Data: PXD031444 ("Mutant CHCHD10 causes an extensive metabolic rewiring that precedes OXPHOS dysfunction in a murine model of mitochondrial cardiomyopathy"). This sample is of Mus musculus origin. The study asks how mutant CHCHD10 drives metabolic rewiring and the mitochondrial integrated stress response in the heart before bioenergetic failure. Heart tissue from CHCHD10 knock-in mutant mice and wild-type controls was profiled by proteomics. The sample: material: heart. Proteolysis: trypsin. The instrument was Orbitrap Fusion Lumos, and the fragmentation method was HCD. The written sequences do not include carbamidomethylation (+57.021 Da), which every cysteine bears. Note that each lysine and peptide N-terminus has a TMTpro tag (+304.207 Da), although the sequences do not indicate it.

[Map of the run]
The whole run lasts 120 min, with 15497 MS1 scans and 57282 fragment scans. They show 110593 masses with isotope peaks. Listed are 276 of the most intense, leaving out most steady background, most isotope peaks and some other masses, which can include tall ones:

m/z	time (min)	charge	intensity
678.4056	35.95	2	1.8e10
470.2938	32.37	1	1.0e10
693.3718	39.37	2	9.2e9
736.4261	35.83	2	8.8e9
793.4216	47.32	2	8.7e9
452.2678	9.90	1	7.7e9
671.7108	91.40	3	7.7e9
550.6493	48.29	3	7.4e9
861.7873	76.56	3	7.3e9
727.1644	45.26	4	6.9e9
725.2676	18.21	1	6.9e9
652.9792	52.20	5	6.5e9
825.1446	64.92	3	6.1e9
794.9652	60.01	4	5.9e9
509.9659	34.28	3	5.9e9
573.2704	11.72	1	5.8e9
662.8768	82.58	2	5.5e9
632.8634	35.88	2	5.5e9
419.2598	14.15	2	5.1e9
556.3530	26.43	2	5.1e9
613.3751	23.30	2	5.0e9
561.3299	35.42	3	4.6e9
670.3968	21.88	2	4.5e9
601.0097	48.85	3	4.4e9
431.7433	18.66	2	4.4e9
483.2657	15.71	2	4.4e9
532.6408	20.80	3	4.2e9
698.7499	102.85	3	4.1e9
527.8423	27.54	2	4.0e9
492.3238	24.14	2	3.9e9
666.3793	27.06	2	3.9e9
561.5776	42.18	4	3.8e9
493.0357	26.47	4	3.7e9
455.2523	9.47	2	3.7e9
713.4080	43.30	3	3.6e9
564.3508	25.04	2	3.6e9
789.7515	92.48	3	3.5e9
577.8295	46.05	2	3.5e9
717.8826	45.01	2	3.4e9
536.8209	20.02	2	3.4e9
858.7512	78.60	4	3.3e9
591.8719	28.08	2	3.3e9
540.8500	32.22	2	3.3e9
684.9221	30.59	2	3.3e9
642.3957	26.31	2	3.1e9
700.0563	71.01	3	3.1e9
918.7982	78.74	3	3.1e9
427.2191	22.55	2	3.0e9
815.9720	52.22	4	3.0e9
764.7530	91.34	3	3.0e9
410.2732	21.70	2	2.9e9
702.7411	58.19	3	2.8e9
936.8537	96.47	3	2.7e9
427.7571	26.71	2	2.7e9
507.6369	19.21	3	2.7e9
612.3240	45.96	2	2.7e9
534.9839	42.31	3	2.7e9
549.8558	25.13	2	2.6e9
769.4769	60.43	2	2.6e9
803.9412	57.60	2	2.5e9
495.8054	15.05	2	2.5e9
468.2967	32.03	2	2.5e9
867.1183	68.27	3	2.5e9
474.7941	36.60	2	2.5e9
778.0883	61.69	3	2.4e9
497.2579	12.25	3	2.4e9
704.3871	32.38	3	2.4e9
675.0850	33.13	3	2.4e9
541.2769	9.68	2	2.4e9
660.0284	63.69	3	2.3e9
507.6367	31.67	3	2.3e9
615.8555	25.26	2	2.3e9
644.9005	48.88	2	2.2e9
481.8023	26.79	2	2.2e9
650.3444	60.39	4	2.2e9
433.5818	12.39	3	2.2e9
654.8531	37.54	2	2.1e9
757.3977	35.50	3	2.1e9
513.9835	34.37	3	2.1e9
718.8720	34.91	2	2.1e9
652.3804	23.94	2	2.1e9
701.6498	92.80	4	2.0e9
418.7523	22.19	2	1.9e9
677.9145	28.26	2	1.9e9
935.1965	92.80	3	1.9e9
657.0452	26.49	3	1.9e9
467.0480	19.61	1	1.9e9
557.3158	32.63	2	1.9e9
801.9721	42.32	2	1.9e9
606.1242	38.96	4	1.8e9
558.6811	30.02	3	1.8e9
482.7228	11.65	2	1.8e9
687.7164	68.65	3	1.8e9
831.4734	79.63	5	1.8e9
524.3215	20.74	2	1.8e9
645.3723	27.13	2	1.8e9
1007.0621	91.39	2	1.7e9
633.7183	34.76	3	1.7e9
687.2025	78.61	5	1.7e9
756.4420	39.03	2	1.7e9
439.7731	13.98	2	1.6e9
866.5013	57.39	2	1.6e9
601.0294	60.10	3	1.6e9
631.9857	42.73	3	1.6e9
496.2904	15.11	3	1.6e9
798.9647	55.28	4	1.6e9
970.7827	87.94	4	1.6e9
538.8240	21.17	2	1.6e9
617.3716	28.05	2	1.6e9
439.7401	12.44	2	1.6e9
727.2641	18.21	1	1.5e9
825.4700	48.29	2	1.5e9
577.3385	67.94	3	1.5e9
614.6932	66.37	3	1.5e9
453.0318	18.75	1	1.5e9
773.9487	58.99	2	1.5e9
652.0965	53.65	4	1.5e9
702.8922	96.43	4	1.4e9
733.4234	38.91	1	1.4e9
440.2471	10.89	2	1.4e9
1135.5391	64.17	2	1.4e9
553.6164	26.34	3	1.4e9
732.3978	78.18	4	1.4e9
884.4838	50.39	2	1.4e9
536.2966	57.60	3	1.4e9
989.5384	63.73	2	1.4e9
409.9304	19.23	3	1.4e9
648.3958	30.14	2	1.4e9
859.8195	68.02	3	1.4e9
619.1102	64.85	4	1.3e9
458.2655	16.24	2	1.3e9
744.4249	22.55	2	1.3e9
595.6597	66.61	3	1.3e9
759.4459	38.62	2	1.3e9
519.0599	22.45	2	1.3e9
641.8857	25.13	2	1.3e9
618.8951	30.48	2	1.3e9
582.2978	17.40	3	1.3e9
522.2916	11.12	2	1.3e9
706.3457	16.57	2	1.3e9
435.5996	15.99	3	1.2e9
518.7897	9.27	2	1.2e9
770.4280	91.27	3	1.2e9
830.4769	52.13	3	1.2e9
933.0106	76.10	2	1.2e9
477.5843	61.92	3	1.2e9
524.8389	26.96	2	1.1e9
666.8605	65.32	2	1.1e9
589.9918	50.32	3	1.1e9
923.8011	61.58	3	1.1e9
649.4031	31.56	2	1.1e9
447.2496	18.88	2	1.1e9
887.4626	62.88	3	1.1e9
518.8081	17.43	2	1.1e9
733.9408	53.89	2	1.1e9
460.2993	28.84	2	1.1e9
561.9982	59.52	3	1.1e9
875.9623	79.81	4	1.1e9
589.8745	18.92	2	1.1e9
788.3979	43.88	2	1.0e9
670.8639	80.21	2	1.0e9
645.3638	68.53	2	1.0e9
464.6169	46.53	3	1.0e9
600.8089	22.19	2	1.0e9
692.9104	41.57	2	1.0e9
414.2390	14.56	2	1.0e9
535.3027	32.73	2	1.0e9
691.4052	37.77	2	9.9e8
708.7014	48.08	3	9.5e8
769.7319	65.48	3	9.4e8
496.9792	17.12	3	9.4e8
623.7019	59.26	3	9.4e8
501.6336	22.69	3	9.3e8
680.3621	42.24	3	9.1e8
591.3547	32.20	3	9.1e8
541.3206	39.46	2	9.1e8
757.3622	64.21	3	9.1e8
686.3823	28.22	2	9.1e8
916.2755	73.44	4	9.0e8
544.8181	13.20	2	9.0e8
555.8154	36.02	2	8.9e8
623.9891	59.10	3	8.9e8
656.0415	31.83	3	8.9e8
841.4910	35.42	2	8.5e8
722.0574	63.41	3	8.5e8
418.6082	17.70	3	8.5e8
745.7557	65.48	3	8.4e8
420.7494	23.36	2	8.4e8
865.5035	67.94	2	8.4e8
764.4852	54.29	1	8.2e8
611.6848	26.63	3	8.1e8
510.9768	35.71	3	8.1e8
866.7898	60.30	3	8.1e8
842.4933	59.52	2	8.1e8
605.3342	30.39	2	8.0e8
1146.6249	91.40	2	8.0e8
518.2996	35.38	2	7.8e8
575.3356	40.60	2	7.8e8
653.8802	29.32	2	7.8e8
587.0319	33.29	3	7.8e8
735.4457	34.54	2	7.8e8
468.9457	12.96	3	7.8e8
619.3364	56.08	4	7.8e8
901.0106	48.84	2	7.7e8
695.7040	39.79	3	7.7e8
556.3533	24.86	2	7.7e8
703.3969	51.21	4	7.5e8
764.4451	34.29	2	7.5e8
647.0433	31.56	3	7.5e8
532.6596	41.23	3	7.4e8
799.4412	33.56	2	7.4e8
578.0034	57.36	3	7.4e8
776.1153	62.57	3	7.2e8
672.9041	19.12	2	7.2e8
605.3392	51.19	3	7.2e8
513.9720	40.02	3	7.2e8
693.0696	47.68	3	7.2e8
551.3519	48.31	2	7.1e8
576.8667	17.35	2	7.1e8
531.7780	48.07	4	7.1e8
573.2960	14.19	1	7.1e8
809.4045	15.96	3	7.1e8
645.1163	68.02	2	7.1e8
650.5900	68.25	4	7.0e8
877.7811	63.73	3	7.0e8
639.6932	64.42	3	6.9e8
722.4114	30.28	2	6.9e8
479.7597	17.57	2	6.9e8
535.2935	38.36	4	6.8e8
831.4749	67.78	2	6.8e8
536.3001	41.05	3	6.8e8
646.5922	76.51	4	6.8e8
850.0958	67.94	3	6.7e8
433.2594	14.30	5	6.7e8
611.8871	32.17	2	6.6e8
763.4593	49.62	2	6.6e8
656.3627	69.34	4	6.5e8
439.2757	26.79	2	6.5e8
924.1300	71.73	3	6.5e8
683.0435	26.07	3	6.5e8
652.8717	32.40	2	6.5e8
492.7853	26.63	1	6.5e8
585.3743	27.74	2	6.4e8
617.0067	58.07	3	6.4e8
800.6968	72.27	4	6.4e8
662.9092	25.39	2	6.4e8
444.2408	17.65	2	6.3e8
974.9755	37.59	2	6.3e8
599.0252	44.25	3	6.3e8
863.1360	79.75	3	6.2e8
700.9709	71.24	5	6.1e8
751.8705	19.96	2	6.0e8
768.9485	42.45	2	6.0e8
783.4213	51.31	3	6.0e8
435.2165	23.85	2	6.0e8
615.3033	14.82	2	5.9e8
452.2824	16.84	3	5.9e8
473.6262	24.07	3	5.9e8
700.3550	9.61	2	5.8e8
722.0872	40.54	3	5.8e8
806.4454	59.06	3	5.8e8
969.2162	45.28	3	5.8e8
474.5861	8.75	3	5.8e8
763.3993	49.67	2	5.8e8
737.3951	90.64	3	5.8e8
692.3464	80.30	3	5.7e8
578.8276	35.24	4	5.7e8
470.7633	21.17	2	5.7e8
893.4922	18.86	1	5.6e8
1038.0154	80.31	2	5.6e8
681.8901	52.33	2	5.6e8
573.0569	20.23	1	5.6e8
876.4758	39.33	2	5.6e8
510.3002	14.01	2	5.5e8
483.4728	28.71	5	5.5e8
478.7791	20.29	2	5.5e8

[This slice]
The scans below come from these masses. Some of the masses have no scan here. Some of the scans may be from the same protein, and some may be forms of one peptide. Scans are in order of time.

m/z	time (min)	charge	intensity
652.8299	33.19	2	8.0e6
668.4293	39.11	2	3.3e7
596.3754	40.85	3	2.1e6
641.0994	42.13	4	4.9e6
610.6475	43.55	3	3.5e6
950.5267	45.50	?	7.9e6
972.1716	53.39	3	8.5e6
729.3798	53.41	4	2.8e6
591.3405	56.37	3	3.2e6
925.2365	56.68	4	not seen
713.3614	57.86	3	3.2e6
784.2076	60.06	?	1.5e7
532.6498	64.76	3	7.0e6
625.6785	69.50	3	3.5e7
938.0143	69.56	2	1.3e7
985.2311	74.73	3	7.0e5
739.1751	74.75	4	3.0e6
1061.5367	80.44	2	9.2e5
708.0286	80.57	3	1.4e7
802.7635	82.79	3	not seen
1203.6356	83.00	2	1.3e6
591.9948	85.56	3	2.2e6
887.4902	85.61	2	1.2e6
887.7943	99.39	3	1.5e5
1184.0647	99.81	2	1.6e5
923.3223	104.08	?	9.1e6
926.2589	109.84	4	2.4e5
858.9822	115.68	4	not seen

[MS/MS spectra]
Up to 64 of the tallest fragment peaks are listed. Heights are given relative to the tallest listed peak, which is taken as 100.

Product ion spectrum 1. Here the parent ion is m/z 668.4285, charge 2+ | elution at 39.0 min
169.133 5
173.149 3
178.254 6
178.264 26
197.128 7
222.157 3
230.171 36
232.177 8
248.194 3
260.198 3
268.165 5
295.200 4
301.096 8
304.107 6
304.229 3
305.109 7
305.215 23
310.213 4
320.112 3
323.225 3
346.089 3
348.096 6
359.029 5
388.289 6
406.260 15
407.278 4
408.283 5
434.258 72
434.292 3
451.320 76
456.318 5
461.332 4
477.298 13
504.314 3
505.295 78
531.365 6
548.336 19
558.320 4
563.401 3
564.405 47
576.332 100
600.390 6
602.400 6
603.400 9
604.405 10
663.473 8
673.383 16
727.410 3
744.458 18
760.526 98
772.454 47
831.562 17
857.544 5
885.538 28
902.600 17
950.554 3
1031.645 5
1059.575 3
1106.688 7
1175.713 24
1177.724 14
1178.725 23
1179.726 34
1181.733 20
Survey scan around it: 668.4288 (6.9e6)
Best match: EAAPVIK
Assignment confidence: 99%
Competing matches: none close
Source protein: ATP-dependent (S)-NAD(P)H-hydrate dehydratase (Naxd, Q9CZ42)
Assignments:
576.332  b3
760.526  y4
505.295  b2
451.320  y1
434.258  b1
772.454  b5
564.405  y2
885.538  b6
305.215  cleaved tag
548.336  a3
744.458  a5
902.600  y6
831.562  y5
673.383  b4
406.260  a1
477.298  a2
663.473  y3
197.128  PV internal
169.133  PV-CO internal
857.544  a6
268.165  APV internal
310.213  PVI internal
558.320  b3-H2O
434.292  y1-NH3

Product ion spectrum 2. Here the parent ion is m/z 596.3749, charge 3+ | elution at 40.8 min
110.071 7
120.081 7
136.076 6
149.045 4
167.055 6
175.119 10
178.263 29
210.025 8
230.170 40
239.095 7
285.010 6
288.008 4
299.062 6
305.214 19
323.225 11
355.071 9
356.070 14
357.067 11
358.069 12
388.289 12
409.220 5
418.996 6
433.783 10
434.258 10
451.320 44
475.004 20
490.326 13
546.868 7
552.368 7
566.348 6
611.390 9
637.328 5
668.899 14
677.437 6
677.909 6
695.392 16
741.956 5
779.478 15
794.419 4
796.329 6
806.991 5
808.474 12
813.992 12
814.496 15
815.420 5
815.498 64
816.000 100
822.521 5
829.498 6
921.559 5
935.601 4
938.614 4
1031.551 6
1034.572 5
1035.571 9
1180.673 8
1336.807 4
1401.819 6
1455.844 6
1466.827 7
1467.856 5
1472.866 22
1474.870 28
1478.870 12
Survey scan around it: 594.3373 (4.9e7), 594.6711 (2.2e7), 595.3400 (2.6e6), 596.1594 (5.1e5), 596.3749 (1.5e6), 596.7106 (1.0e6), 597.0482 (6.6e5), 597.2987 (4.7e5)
Best match: EKIIEDK
Assignment confidence: 99%
Competing matches: none close
Source protein: Zinc finger CCCH domain-containing protein 15 (Zc3h15, Q3TIV5)
Assignments:
451.320  y1
305.214  cleaved tag
695.392  y3
668.899  b6 2+
490.326  b3 2+
808.474  y4
434.258  b1
433.783  b2 2+
611.390  b5 2+
546.868  b4 2+
566.348  y2
677.437  y6 2+
921.559  y5
1336.807  b6

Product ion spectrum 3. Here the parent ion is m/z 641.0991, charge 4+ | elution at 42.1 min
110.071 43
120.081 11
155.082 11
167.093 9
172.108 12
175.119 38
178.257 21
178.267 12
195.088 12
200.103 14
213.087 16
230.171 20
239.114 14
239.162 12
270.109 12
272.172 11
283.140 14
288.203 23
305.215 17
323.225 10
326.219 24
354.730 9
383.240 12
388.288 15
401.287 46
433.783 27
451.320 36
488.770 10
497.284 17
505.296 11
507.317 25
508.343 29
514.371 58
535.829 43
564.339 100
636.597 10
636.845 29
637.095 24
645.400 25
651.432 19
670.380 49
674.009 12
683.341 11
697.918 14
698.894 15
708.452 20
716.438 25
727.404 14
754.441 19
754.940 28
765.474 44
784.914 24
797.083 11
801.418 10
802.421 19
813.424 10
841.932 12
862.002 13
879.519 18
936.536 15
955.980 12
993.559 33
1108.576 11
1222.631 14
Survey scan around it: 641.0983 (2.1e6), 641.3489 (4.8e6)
Best match: KEFGGPDGGDGGNGGHIILR
Assignment confidence: 99%
Competing matches: none close
Source protein: Mitochondrial ribosome-associated GTPase 2 (Mtg2, A2AFK4)
Assignments:
564.339  b5 2+
514.371  y4
670.380  b7 2+
401.287  y3
765.474  y7
110.071  imm. H
535.829  b4 2+
175.119  y1
993.559  y10
636.845  precursor-NH3 4+
433.783  b2 2+
507.317  b3 2+
784.914  b10 2+
637.095  precursor-NH3 4+ isotope
326.219  y5 2+
288.203  y2
708.452  y6
651.432  y5
879.519  y8
497.284  y10 2+
305.215  cleaved tag
213.087  PD internal
936.536  y9
698.894  b8 2+
1222.631  y13
727.404  b9 2+
383.240  y7 2+
841.932  b12 2+
955.980  b15 2+
270.109  GPD internal
195.088  GH internal
120.081  imm. F
683.341  b16 3+
155.082  GP internal
636.597  precursor-H2O 4+
488.770  y10-NH3 2+
813.424  b11 2+
354.730  y6 2+
167.093  GH-CO internal

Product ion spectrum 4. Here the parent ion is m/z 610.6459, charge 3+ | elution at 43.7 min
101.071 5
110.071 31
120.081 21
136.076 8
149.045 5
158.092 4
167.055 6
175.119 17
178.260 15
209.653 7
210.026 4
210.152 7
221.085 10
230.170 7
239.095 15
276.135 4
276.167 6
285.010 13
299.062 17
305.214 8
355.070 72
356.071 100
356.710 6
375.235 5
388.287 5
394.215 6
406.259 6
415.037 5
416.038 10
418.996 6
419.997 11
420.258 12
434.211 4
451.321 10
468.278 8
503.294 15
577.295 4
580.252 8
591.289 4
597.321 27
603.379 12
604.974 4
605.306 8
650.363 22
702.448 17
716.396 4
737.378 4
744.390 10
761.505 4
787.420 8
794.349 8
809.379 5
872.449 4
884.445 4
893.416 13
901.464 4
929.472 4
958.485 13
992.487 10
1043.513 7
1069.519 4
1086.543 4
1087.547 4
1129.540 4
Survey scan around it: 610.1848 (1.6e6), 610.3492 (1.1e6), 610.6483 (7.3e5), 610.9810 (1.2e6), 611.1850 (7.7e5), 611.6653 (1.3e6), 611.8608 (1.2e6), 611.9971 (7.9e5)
Best match: YEFQGNHFQVTR
Assignment confidence: 99%
Competing matches: none close
Source protein: Dipeptidyl peptidase 3 (Dpp3, Q99KK7)
Assignments:
110.071  imm. H
597.321  b2
650.363  y5
120.081  imm. F
175.119  y1
503.294  y4
958.485  y8
744.390  b3
468.278  b1
605.306  precursor-NH3 3+ isotope
136.076  imm. Y
305.214  cleaved tag
787.420  y6
1043.513  b6
394.215  y6 2+
276.167  y2
375.235  y3
101.071  imm. Q
872.449  b4
1069.519  y9-NH3
158.092  y1-NH3
716.396  a3
1087.547  y9 isotope
884.445  y7-NH3
929.472  b5
901.464  y7
604.974  precursor-NH3 3+
1086.543  y9

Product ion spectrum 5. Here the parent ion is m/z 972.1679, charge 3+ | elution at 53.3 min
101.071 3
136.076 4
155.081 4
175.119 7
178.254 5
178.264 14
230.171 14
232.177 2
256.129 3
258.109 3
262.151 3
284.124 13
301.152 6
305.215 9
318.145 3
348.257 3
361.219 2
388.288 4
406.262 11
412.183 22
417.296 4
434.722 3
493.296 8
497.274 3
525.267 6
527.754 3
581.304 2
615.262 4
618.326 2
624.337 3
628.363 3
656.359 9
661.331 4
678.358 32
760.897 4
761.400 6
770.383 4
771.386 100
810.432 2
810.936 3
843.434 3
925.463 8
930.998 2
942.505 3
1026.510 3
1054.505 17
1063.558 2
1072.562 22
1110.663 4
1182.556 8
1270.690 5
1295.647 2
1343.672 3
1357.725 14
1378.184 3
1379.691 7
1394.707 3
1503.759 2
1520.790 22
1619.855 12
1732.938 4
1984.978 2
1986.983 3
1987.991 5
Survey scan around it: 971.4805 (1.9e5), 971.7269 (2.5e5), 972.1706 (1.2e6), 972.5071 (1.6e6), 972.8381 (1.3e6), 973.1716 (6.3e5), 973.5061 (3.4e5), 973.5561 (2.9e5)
Best match: TSYDPGEQIVYSCKPGYVSR
Assignment confidence: 99%
Competing matches: none close
Source protein: Beta-2-glycoprotein 1 (Apoh, Q01339)
Assignments:
771.386  b4
678.358  y6
1072.562  y16 2+
412.183  PGEQ internal
1520.790  y10
1054.505  b7
1357.725  y9
284.124  PGE internal
1619.855  y11
406.262  b1
305.215  cleaved tag
656.359  b3
925.463  b6
493.296  b2
1182.556  b8
175.119  y1
761.400  y10 2+ isotope
525.267  PGEQI internal
1270.690  y8
1110.663  y7
155.081  PG internal
661.331  y6-NH3
136.076  imm. Y
1732.938  y12
760.897  y10 2+
628.363  a3
262.151  y2
1394.707  b10
101.071  imm. Q
810.936  y11 2+ isotope
318.145  PGY internal
1026.510  a7
624.337  PGEQIV internal
843.434  YSCK internal
258.109  EQ internal
1295.647  b9
930.998  y13 2+
361.219  y3
1503.759  y10-NH3
581.304  y5
810.432  y11 2+
1063.558  y16-H2O 2+

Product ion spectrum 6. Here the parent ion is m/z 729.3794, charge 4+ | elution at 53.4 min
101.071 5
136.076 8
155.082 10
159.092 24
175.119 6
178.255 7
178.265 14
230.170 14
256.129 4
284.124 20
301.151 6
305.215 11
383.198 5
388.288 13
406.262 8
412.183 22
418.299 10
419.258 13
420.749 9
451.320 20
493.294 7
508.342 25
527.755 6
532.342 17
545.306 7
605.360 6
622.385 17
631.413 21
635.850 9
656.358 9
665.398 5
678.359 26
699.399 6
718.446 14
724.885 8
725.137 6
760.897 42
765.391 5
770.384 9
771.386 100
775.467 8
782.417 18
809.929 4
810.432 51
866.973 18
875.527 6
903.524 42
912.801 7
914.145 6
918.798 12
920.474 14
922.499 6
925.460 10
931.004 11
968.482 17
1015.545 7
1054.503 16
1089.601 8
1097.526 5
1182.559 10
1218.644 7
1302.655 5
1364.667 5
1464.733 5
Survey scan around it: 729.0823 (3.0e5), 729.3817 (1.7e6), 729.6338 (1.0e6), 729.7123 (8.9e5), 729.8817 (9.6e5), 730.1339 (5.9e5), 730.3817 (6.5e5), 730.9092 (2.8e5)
Same neutral mass as scan 5, at another charge and at about the same time. Shared peaks include that scan's b6, b7, b8, y1, y6, y10 2+, y11 2+ and y13 2+.
Best match: TSYDPGEQIVYSCKPGYVSR
Assignment confidence: 99%
Competing matches: none close
Source protein: Beta-2-glycoprotein 1 (Apoh, Q01339)
Assignments:
771.386  b4
810.432  y11 2+
760.897  y10 2+
678.359  y6
412.183  PGEQ internal
284.124  PGE internal
866.973  y12 2+
1054.503  b7
931.004  y13 2+
305.215  cleaved tag
925.460  b6
1182.559  b8
635.850  y8 2+
656.358  b3
136.076  imm. Y
406.262  b1
493.294  b2
175.119  y1
101.071  imm. Q

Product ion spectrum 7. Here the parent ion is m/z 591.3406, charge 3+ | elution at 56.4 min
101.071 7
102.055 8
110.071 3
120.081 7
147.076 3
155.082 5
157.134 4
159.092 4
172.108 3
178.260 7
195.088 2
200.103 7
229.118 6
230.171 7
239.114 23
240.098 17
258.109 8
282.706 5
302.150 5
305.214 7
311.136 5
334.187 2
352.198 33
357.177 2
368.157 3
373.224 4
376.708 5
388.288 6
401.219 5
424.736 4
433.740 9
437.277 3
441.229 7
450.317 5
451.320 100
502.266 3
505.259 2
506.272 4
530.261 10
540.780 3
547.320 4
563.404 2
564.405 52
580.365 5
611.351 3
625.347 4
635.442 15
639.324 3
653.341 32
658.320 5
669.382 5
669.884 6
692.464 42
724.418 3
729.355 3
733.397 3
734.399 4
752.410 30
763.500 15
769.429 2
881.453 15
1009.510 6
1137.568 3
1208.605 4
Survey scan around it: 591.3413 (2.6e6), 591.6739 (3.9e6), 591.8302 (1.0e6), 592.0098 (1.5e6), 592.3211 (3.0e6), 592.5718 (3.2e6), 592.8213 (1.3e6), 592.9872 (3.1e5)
Best match: GGADLYQAQLK
Assignment confidence: 55%
Competing matches: none close
Source protein: Semenoclotin (Q62216), if the peptide is right
Assignments:
451.320  y1
564.405  y2
692.464  y3
763.500  y4
101.071  imm. Q
305.214  cleaved tag
282.706  y2 2+
357.177  GADL internal

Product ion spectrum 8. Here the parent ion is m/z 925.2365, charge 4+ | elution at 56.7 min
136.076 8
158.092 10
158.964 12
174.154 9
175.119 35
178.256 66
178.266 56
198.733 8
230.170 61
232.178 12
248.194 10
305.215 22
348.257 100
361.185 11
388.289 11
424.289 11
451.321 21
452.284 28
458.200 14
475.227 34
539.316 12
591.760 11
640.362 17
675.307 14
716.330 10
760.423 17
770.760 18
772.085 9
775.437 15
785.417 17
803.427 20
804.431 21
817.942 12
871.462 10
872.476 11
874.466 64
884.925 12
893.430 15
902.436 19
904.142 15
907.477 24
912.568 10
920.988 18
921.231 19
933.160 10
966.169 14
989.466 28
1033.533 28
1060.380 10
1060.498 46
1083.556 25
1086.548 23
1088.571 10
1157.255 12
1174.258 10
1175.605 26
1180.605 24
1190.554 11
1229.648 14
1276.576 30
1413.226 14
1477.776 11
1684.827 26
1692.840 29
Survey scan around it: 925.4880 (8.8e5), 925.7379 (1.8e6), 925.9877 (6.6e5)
Best match: FSTYAPDKDENKLSEASGGLAENGER
Assignment confidence: 99%
Competing matches: none close
Source protein: Zinc finger CCCH domain-containing protein 15 (Zc3h15, Q3TIV5)
Assignments:
874.466  b5
1060.498  y11
175.119  y1
475.227  y4
1276.576  y13
452.284  b1
989.466  y10
1086.548  b7
305.215  cleaved tag
803.427  b4
902.436  y9
921.231  precursor-NH3 4+ isotope
920.988  precursor-NH3 4+
785.417  b4-H2O
640.362  b3
775.437  a4
675.307  y6
458.200  y4-NH3
539.316  b2
424.289  a1
361.185  y3
871.462  y19 3+
158.092  y1-NH3
136.076  imm. Y

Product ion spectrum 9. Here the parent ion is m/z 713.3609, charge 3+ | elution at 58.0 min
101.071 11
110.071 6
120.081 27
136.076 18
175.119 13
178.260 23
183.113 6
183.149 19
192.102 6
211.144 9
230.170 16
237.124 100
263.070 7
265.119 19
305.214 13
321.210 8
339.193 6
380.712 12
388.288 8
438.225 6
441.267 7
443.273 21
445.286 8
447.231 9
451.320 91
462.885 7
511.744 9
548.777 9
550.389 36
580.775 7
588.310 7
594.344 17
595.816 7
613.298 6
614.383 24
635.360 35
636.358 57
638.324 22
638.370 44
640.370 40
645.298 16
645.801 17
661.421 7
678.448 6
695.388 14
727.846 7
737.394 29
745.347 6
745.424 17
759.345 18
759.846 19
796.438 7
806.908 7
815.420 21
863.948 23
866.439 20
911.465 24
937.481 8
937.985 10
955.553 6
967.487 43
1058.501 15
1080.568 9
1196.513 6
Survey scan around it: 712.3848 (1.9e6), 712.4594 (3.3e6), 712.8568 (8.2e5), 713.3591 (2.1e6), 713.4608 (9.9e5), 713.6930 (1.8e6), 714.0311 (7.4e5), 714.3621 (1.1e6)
Best match: STTTTDM[+15.9949]ITEVGTAFSR
Assignment confidence: 99%
Competing matches: none close
Source protein: ATP-dependent (S)-NAD(P)H-hydrate dehydratase (Naxd, Q9CZ42)
Assignments:
967.487  y9
737.394  y7
120.081  imm. F
911.465  b6
638.324  y6
866.439  y8
594.344  b3
1058.501  b7
695.388  b4
175.119  y1
305.214  cleaved tag
1080.568  y10
796.438  b5

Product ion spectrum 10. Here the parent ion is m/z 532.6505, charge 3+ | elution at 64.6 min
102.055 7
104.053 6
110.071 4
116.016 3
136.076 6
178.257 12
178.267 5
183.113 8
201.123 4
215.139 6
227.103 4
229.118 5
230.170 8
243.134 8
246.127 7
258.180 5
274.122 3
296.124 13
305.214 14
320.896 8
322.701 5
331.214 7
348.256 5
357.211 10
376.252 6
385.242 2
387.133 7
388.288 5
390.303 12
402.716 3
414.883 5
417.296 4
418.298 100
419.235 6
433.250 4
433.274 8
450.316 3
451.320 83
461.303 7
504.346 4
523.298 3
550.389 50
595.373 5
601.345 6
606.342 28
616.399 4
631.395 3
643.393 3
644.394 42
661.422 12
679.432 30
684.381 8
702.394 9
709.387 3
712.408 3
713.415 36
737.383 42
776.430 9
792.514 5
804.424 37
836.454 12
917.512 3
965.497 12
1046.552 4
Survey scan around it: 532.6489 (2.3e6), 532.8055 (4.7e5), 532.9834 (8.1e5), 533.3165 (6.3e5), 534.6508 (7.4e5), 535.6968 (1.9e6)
Best match: LPECLEVK
Assignment confidence: 99%
Competing matches: none close
Source protein: Beta-2-glycoprotein 1 (Apoh, Q01339)
Assignments:
418.298  b1
451.320  y1
550.389  y2
644.394  b3
804.424  b4
679.432  y3
305.214  cleaved tag
390.303  a1
661.422  y3-H2O
776.430  a4
243.134  LE internal
331.214  y3-H2O 2+
387.133  PEC internal
102.055  imm. E
246.127  CL-CO internal
215.139  LE-CO internal
792.514  y4
229.118  EV internal
1046.552  b6
201.123  EV-CO internal
616.399  a3
227.103  PE internal
917.512  b5
274.122  CL internal

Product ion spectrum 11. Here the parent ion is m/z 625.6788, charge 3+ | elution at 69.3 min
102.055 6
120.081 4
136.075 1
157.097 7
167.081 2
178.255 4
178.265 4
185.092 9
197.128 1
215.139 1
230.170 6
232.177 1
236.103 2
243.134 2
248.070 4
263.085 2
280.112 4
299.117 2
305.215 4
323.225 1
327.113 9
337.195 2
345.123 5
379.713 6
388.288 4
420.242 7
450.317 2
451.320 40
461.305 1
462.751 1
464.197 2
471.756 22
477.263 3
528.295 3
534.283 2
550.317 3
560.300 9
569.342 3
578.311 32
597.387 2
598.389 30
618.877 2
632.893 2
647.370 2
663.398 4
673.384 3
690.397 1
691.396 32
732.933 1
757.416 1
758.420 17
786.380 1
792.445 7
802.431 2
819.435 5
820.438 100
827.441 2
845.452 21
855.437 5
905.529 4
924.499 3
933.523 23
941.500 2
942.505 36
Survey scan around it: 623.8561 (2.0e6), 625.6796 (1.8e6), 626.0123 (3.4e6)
Best match: DGTIEIPSCFK
Assignment confidence: 99%
Competing matches: none close
Source protein: Beta-2-glycoprotein 1 (Apoh, Q01339)
Assignments:
820.438  b5
451.320  y1
942.505  y5
578.311  b3
691.396  b4
598.389  y2
933.523  b6
471.756  y5 2+
845.452  y4
758.420  y3
327.113  PSC-H2O internal
185.092  PS internal
560.300  b3-H2O
420.242  b1
157.097  PS-CO internal
792.445  a5
102.055  imm. E
379.713  y3 2+
345.123  PSC internal
305.215  cleaved tag
663.398  a4
905.529  a6
248.070  SC internal
120.081  imm. F
477.263  b2
550.317  a3
673.384  b4-H2O
528.295  y6 2+
924.499  y5-H2O
802.431  b5-H2O
827.441  y4-H2O
243.134  IE internal
167.081  PS-H2O internal
215.139  TI internal
462.751  y5-H2O 2+
197.128  TI-H2O internal

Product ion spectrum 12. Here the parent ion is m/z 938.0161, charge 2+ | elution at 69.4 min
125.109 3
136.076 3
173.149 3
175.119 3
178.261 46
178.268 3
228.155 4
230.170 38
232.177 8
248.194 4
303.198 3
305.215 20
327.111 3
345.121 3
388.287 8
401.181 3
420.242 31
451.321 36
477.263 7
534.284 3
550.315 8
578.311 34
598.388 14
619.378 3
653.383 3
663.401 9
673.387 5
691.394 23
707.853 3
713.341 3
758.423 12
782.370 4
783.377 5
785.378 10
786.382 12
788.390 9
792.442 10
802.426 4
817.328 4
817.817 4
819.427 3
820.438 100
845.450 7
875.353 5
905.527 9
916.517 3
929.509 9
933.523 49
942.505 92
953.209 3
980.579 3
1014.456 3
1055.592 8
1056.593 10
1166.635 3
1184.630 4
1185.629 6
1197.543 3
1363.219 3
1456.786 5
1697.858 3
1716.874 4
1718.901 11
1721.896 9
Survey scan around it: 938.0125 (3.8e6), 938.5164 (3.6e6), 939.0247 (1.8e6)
Same neutral mass as scan 11, in a different charge state and at about the same time. The peaks in common include scan 11's b4, b5, b6, y1, y2, y3, y4 and y5.
Best match: DGTIEIPSCFK
Assignment confidence: 99%
Competing matches: none close
Source protein: Beta-2-glycoprotein 1 (Apoh, Q01339)
Assignments:
820.438  b5
942.505  y5
933.523  b6
451.321  y1
578.311  b3
420.242  b1
691.394  b4
305.215  cleaved tag
598.388  y2
758.423  y3
1056.593  y6 isotope
792.442  a5
663.401  a4
929.509  precursor-NH3 2+
905.527  a6
550.315  a3
1055.592  y6
477.263  b2
845.450  y4
673.387  b4-H2O
1184.630  y7
802.426  b5-H2O
345.121  PSC internal
327.111  PSC-H2O internal

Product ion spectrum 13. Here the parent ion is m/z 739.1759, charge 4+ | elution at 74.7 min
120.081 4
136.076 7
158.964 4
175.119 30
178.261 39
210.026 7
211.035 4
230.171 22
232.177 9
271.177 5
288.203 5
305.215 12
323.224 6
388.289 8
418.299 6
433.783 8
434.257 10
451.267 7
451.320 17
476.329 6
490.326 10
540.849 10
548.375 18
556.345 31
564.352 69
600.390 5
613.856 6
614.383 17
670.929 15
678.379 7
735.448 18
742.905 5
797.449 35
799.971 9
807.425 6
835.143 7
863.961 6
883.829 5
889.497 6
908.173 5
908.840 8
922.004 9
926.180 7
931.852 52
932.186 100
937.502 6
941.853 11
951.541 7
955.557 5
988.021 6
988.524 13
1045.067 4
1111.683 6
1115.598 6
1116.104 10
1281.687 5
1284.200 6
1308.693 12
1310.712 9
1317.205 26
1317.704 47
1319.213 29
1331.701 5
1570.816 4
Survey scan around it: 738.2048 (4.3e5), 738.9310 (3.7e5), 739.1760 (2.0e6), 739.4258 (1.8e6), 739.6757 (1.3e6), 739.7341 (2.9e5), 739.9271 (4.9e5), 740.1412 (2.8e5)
Best match: EKLTFLEEEDKDLYIR
Assignment confidence: 99%
Competing matches: none close
Source protein: Dipeptidyl peptidase 3 (Dpp3, Q99KK7)
Assignments:
564.352  y4
797.449  b12 3+
556.345  y6 2+
175.119  y1
735.448  b7 2+
614.383  b5 2+
670.929  b6 2+
988.524  y13 2+ isotope
305.215  cleaved tag
490.326  b3 2+
540.849  b4 2+
434.257  b1
799.971  b8 2+
922.004  b10 2+
433.783  b2 2+
451.267  y3
136.076  imm. Y
678.379  y8 2+
835.143  b13 3+
863.961  y11 2+
988.021  y13 2+
889.497  b14 3+
613.856  y7 2+
807.425  y10 2+
937.502  y12 2+
1111.683  y6
288.203  y2
742.905  y9 2+
271.177  y2-NH3
120.081  imm. F

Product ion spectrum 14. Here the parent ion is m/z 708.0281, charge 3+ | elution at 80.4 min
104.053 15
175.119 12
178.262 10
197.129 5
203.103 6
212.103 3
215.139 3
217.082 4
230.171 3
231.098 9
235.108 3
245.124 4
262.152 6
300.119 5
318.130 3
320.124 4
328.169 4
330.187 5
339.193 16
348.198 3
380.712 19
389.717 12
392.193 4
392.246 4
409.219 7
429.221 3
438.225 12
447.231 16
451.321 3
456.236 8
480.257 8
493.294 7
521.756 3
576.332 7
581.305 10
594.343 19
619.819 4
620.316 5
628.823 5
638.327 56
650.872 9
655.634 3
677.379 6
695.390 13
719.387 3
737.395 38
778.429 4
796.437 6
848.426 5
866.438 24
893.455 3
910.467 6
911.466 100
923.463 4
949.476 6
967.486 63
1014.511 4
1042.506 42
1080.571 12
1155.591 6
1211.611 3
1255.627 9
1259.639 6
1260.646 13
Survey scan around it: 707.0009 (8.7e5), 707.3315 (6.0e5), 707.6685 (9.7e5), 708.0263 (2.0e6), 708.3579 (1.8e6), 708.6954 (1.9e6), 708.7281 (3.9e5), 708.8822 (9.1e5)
Relative to scan 9, the neutral mass is about 16.00 Da lighter. Recurring here: scan 9's b5, b6, y1, y6, y7, y8, y9 and y10. Moved by the same mass: scan 9's b7 to 1042.506.
Best match: STTTTDMITEVGTAFSR
Assignment confidence: 99%
Competing matches: none close
Source protein: ATP-dependent (S)-NAD(P)H-hydrate dehydratase (Naxd, Q9CZ42)
Assignments:
911.466  b6
967.486  y9
638.327  y6
1042.506  b7
737.395  y7
866.438  y8
594.343  b3
104.053  imm. M
695.390  b4
175.119  y1
1080.571  y10
581.305  y5
231.098  TE internal
480.257  y4
493.294  b2
409.219  y3
576.332  b3-H2O
796.437  b5
262.152  y2
1155.591  b8
203.103  TT internal
949.476  y9-H2O
677.379  b4-H2O
848.426  y8-H2O
197.129  IT-H2O internal
620.316  y6-H2O
300.119  TTD-H2O internal
245.124  y2-NH3
392.193  y3-NH3
778.429  b5-H2O
392.246  b1
1014.511  a7
217.082  TD internal
235.108  FS internal
1211.611  y11
719.387  y7-H2O
318.130  TTD internal
215.139  IT internal
893.455  b6-H2O

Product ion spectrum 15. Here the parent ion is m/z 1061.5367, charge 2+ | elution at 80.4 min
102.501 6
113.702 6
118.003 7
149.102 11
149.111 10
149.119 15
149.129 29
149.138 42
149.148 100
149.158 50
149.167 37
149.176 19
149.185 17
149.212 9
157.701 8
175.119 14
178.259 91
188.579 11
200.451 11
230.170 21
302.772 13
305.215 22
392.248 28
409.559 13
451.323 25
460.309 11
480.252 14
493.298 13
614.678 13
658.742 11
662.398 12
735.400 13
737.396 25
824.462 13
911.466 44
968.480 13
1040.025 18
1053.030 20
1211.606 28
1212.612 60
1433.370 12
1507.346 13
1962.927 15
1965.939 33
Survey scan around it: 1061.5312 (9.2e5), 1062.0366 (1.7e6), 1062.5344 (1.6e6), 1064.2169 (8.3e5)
Same neutral mass as scan 14, at another charge and at about the same time. Shared peaks include scan 14's b1, b2, b6, y1, y4, y7 and y11.
Best match: STTTTDMITEVGTAFSR
Assignment confidence: 90%
Competing matches: none close
Source protein: ATP-dependent (S)-NAD(P)H-hydrate dehydratase (Naxd, Q9CZ42)
Assignments:
911.466  b6
392.248  b1
1211.606  y11
737.396  y7
305.215  cleaved tag
1053.030  precursor-NH3 2+
175.119  y1
480.252  y4
493.298  b2

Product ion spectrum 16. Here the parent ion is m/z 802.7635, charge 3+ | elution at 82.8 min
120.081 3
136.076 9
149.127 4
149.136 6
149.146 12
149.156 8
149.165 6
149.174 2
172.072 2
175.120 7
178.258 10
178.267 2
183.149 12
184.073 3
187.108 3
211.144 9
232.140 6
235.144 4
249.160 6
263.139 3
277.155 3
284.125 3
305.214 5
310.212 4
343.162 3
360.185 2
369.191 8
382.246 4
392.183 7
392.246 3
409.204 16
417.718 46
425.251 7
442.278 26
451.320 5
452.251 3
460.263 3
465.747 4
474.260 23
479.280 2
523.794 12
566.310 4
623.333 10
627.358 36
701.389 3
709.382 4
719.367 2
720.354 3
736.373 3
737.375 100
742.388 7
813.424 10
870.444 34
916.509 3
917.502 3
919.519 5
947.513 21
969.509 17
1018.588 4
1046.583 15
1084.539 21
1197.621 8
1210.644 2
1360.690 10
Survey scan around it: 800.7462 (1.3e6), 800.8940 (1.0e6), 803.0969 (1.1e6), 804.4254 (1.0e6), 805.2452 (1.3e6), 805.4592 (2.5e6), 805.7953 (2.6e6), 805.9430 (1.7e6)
Best match: SSSGNPLVYLDVGADGQPLGR
Assignment confidence: 90%
Competing matches: none close
Source protein: Peptidyl-prolyl cis-trans isomerase F, mitochondrial (Ppif, Q99KR7)
Assignments:
737.375  b5
627.358  y6
870.444  y9
442.278  y4
1084.539  y11
947.513  b7
969.509  y10
1046.583  b8
183.149  PL-CO internal
813.424  y8
1360.690  y13
623.333  b4
136.076  imm. Y
211.144  PL internal
1197.621  y12
425.251  y4-NH3
175.120  y1
742.388  y7
392.183  YLD internal
232.140  y2
305.214  cleaved tag
919.519  a7
709.382  a5
310.212  PLV internal
566.310  b3
1018.588  a8
235.144  VY-CO internal
263.139  VY internal
392.246  b1
701.389  PLVYLD internal
343.162  DVGA internal
277.155  y5-NH3 2+
720.354  b5-NH3
479.280  b2
719.367  b5-H2O
172.072  GN internal

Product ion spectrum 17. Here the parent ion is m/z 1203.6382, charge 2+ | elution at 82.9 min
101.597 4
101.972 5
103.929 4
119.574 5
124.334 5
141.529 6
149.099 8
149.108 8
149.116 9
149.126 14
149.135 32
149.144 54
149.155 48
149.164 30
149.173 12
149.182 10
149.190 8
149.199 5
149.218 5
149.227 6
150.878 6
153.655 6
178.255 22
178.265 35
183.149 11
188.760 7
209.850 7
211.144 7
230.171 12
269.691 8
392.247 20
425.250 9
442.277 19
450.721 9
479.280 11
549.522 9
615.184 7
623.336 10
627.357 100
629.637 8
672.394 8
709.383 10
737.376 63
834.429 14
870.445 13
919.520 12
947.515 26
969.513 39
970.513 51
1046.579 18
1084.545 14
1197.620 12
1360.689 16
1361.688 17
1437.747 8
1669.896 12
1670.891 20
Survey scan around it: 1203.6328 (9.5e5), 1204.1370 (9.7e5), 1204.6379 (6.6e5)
Same neutral mass as scan 16, in a different charge state and at about the same time. Shared peaks include that scan's b8, y4, y6, y9, y10, y11, y12 and y13.
Best match: SSSGNPLVYLDVGADGQPLGR
Assignment confidence: 99%
Competing matches: none close
Source protein: Peptidyl-prolyl cis-trans isomerase F, mitochondrial (Ppif, Q99KR7)
Assignments:
627.357  y6
737.376  b5
969.513  y10
947.515  b7
1670.891  y16 isotope
392.247  b1
442.277  y4
1046.579  b8
1361.688  y13 isotope
1360.689  y13
1084.545  y11
834.429  b6
870.445  y9
1669.896  y16
919.520  a7
1197.620  y12
479.280  b2
183.149  PL-CO internal
623.336  b4
709.383  a5
425.250  y4-NH3
1437.747  b11
211.144  PL internal

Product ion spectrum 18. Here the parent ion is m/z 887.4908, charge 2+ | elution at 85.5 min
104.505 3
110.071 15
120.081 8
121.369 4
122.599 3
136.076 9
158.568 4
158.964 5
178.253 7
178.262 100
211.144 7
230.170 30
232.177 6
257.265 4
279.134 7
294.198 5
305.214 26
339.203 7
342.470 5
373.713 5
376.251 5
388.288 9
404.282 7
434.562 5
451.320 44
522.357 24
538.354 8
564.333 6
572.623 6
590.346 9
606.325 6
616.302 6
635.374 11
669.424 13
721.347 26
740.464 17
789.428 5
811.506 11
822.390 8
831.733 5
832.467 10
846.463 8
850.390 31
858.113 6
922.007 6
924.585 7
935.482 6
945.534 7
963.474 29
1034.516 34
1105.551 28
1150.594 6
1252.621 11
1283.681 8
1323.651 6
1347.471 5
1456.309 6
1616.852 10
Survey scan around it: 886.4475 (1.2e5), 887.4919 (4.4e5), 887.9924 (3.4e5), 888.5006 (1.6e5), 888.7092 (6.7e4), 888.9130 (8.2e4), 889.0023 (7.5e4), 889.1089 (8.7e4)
Best match: WDDELAAFAK
Assignment confidence: 99%
Competing matches: none close
Source protein: Peptidase inhibitor 16 (Pi16, Q9ET66)
Assignments:
451.320  y1
1034.516  b6
850.390  b4
963.474  b5
1105.551  b7
305.214  cleaved tag
721.347  b3
522.357  y2
740.464  y4
669.424  y3
811.506  y5
1252.621  b8
1283.681  y9
120.081  imm. F
924.585  y6
935.482  a5
606.325  b2
1323.651  b9

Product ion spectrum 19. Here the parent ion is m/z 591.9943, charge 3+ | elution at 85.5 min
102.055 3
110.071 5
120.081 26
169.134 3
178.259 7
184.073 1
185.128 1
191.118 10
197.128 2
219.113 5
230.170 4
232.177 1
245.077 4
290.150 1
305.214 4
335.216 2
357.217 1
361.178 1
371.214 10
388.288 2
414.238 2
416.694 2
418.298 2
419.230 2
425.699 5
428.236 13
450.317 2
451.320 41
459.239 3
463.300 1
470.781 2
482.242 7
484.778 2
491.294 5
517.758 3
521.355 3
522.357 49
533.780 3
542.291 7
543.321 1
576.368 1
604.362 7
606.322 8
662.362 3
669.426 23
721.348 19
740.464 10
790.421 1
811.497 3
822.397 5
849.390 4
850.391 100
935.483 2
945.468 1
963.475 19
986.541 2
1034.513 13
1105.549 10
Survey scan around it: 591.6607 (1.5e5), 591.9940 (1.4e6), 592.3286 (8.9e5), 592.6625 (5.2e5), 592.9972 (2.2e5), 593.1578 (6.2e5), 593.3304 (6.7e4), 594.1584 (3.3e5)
The same neutral mass as scan 18, in a different charge state and at about the same time. The peaks in common include that scan's b5, b6, b7, y1, y2, y3, y4 and y5.
Best match: WDDELAAFAK
Assignment confidence: 99%
Competing matches: none close
Source protein: Peptidase inhibitor 16 (Pi16, Q9ET66)
Assignments:
850.391  b4
522.357  y2
451.320  y1
120.081  imm. F
669.426  y3
963.475  b5
721.348  b3
1034.513  b6
191.118  AF-CO internal
740.464  y4
1105.549  b7
606.322  b2
822.397  a4
491.294  b1
219.113  AF internal
305.214  cleaved tag
245.077  DE internal
102.055  imm. E
811.497  y5
935.483  a5
335.216  y3 2+
945.468  b5-H2O
290.150  AAF internal
463.300  a1
185.128  LA internal

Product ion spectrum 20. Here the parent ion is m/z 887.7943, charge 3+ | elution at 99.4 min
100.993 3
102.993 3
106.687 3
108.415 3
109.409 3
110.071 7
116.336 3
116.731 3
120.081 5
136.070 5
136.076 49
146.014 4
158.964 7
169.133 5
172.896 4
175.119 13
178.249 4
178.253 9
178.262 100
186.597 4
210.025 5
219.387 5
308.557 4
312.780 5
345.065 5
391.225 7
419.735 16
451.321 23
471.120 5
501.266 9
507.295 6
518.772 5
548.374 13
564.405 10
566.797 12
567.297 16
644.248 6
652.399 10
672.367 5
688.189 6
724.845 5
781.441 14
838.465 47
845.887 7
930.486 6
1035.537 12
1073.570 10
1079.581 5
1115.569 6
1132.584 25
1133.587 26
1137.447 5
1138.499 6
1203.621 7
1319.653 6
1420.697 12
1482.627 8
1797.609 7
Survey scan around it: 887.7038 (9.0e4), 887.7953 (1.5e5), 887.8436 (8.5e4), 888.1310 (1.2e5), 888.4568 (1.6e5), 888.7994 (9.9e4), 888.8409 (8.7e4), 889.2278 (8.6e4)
Best match: ALYEGYAAVTDAPPECFLTLR
Assignment confidence: 90%
Competing matches: none close
Source protein: Dipeptidyl peptidase 3 (Dpp3, Q99KK7)
Assignments:
136.076  imm. Y
838.465  b5
1133.587  y9 isotope
1132.584  y9
567.297  y9 2+ isotope
781.441  b4
175.119  y1
566.797  y9 2+
1035.537  y8
652.399  b3
1203.621  y10
120.081  imm. F

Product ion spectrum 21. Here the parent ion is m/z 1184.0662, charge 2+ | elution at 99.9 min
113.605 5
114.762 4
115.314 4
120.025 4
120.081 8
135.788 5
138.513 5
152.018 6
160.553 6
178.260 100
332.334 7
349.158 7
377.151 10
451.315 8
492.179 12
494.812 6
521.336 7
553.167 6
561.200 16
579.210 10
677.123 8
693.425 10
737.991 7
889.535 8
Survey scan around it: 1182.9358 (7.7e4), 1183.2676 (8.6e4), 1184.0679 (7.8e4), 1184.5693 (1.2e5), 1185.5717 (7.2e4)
Best match: unassigned

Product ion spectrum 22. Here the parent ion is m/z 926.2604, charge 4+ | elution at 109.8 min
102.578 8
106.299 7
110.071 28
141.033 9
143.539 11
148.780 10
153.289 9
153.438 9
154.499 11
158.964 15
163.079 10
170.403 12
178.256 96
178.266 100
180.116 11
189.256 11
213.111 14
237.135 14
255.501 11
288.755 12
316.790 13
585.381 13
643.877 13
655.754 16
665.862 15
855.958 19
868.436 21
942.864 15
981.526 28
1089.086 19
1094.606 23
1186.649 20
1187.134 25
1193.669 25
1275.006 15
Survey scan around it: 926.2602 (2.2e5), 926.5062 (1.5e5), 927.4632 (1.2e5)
Best match: SYSPELIVHPVLDSSNAVEEVEKWLPR
Assignment confidence: 60%
Competing matches: none close
Source protein: ATP-dependent (S)-NAD(P)H-hydrate dehydratase (Naxd, Q9CZ42), if the peptide is right
Assignments:
110.071  imm. H
981.526  b6
1193.669  b8
1094.606  b7
868.436  b5
1186.649  y18 2+
665.862  b9 2+

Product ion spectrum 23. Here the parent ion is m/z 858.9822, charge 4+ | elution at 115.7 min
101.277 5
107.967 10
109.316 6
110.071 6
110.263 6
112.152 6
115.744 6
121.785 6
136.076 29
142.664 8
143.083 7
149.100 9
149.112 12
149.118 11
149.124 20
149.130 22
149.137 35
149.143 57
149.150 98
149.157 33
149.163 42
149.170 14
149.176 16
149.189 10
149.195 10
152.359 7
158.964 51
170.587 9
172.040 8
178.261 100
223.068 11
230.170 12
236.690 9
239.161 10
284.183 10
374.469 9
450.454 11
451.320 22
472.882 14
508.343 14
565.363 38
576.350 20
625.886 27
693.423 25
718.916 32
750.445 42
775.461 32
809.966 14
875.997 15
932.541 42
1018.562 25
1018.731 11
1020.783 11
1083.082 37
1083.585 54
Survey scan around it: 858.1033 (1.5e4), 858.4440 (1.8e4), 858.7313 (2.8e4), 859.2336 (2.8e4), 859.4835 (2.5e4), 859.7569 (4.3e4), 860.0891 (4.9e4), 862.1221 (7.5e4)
Best match: EGDKIVADLSNLGDEYVAALGGAGGK via the M+1 peak
Assignment confidence: 99%
Competing matches: none close
Source protein: Mitochondrial ribosome-associated GTPase 2 (Mtg2, A2AFK4)
Assignments:
1083.585  b15 2+ isotope
932.541  b12 2+
750.445  y6
565.363  y3
1083.082  b15 2+
718.916  b8 2+
775.461  b9 2+
136.076  imm. Y
625.886  b6 2+
1018.562  b14 2+
693.423  y5
451.320  y1
576.350  b5 2+
875.997  b11 2+
809.966  b10-H2O 2+
508.343  y2

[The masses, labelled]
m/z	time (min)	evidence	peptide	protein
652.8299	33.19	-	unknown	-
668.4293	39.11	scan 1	EAAPVIK	Naxd
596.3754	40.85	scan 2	EKIIEDK	Zc3h15
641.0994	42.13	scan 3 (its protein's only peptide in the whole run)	KEFGGPDGGDGGNGGHIILR	Mtg2 (rests on one peptide)
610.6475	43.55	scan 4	YEFQGNHFQVTR	Dpp3
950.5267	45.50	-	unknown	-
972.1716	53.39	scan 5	TSYDPGEQIVYSCKPGYVSR	Apoh
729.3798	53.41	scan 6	TSYDPGEQIVYSCKPGYVSR	Apoh
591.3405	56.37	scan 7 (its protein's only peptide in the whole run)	GGADLYQAQLK (uncertain)	Semenoclotin (Q62216), if the peptide is right (rests on one peptide)
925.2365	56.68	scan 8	FSTYAPDKDENKLSEASGGLAENGER	Zc3h15
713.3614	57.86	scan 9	STTTTDM[+15.9949]ITEVGTAFSR	Naxd
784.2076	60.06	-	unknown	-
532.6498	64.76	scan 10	LPECLEVK	Apoh
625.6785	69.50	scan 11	DGTIEIPSCFK	Apoh
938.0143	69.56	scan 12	DGTIEIPSCFK	Apoh
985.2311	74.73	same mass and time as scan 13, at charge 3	EKLTFLEEEDKDLYIR	Dpp3
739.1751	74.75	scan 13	EKLTFLEEEDKDLYIR	Dpp3
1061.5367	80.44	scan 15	STTTTDMITEVGTAFSR	Naxd
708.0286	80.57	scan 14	STTTTDMITEVGTAFSR	Naxd
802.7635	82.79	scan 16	SSSGNPLVYLDVGADGQPLGR	Ppif
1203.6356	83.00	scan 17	SSSGNPLVYLDVGADGQPLGR	Ppif
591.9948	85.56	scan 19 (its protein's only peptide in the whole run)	WDDELAAFAK	Pi16 (rests on one peptide)
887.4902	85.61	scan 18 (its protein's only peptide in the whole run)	WDDELAAFAK	Pi16 (rests on one peptide)
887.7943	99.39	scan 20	ALYEGYAAVTDAPPECFLTLR	Dpp3
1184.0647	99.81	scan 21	unknown	-
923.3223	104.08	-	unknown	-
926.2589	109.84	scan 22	SYSPELIVHPVLDSSNAVEEVEKWLPR (uncertain)	Naxd, if the peptide is right
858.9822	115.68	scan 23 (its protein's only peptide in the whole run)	EGDKIVADLSNLGDEYVAALGGAGGK via the M+1 peak	Mtg2 (rests on one peptide)

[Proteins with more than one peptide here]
- Scans 1, 9, 14 and 15: 2 peptides of ATP-dependent (S)-NAD(P)H-hydrate dehydratase (Naxd, Q9CZ42). These scans cover residues 107-113 and 323-339 of its 343 residues. Scan 22 may belong here too.
- Scans 2 and 8: 2 peptides of Zinc finger CCCH domain-containing protein 15 (Zc3h15, Q3TIV5). These scans cover residues 21-27 and 355-380 of its 426 residues.
- Scans 3 and 23: 2 peptides of Mitochondrial ribosome-associated GTPase 2 (Mtg2, A2AFK4). These scans cover residues 97-116 and 164-189 of its 405 residues.
- Scans 4, 13 and 20: 3 peptides of Dipeptidyl peptidase 3 (Dpp3, Q99KK7). These scans cover residues 237-248, 422-437 and 639-659 of its 738 residues.
- Scans 5, 6, 10, 11 and 12: 3 peptides of Beta-2-glycoprotein 1 (Apoh, Q01339). These scans cover residues 39-58, 197-204 and 317-327 of its 345 residues.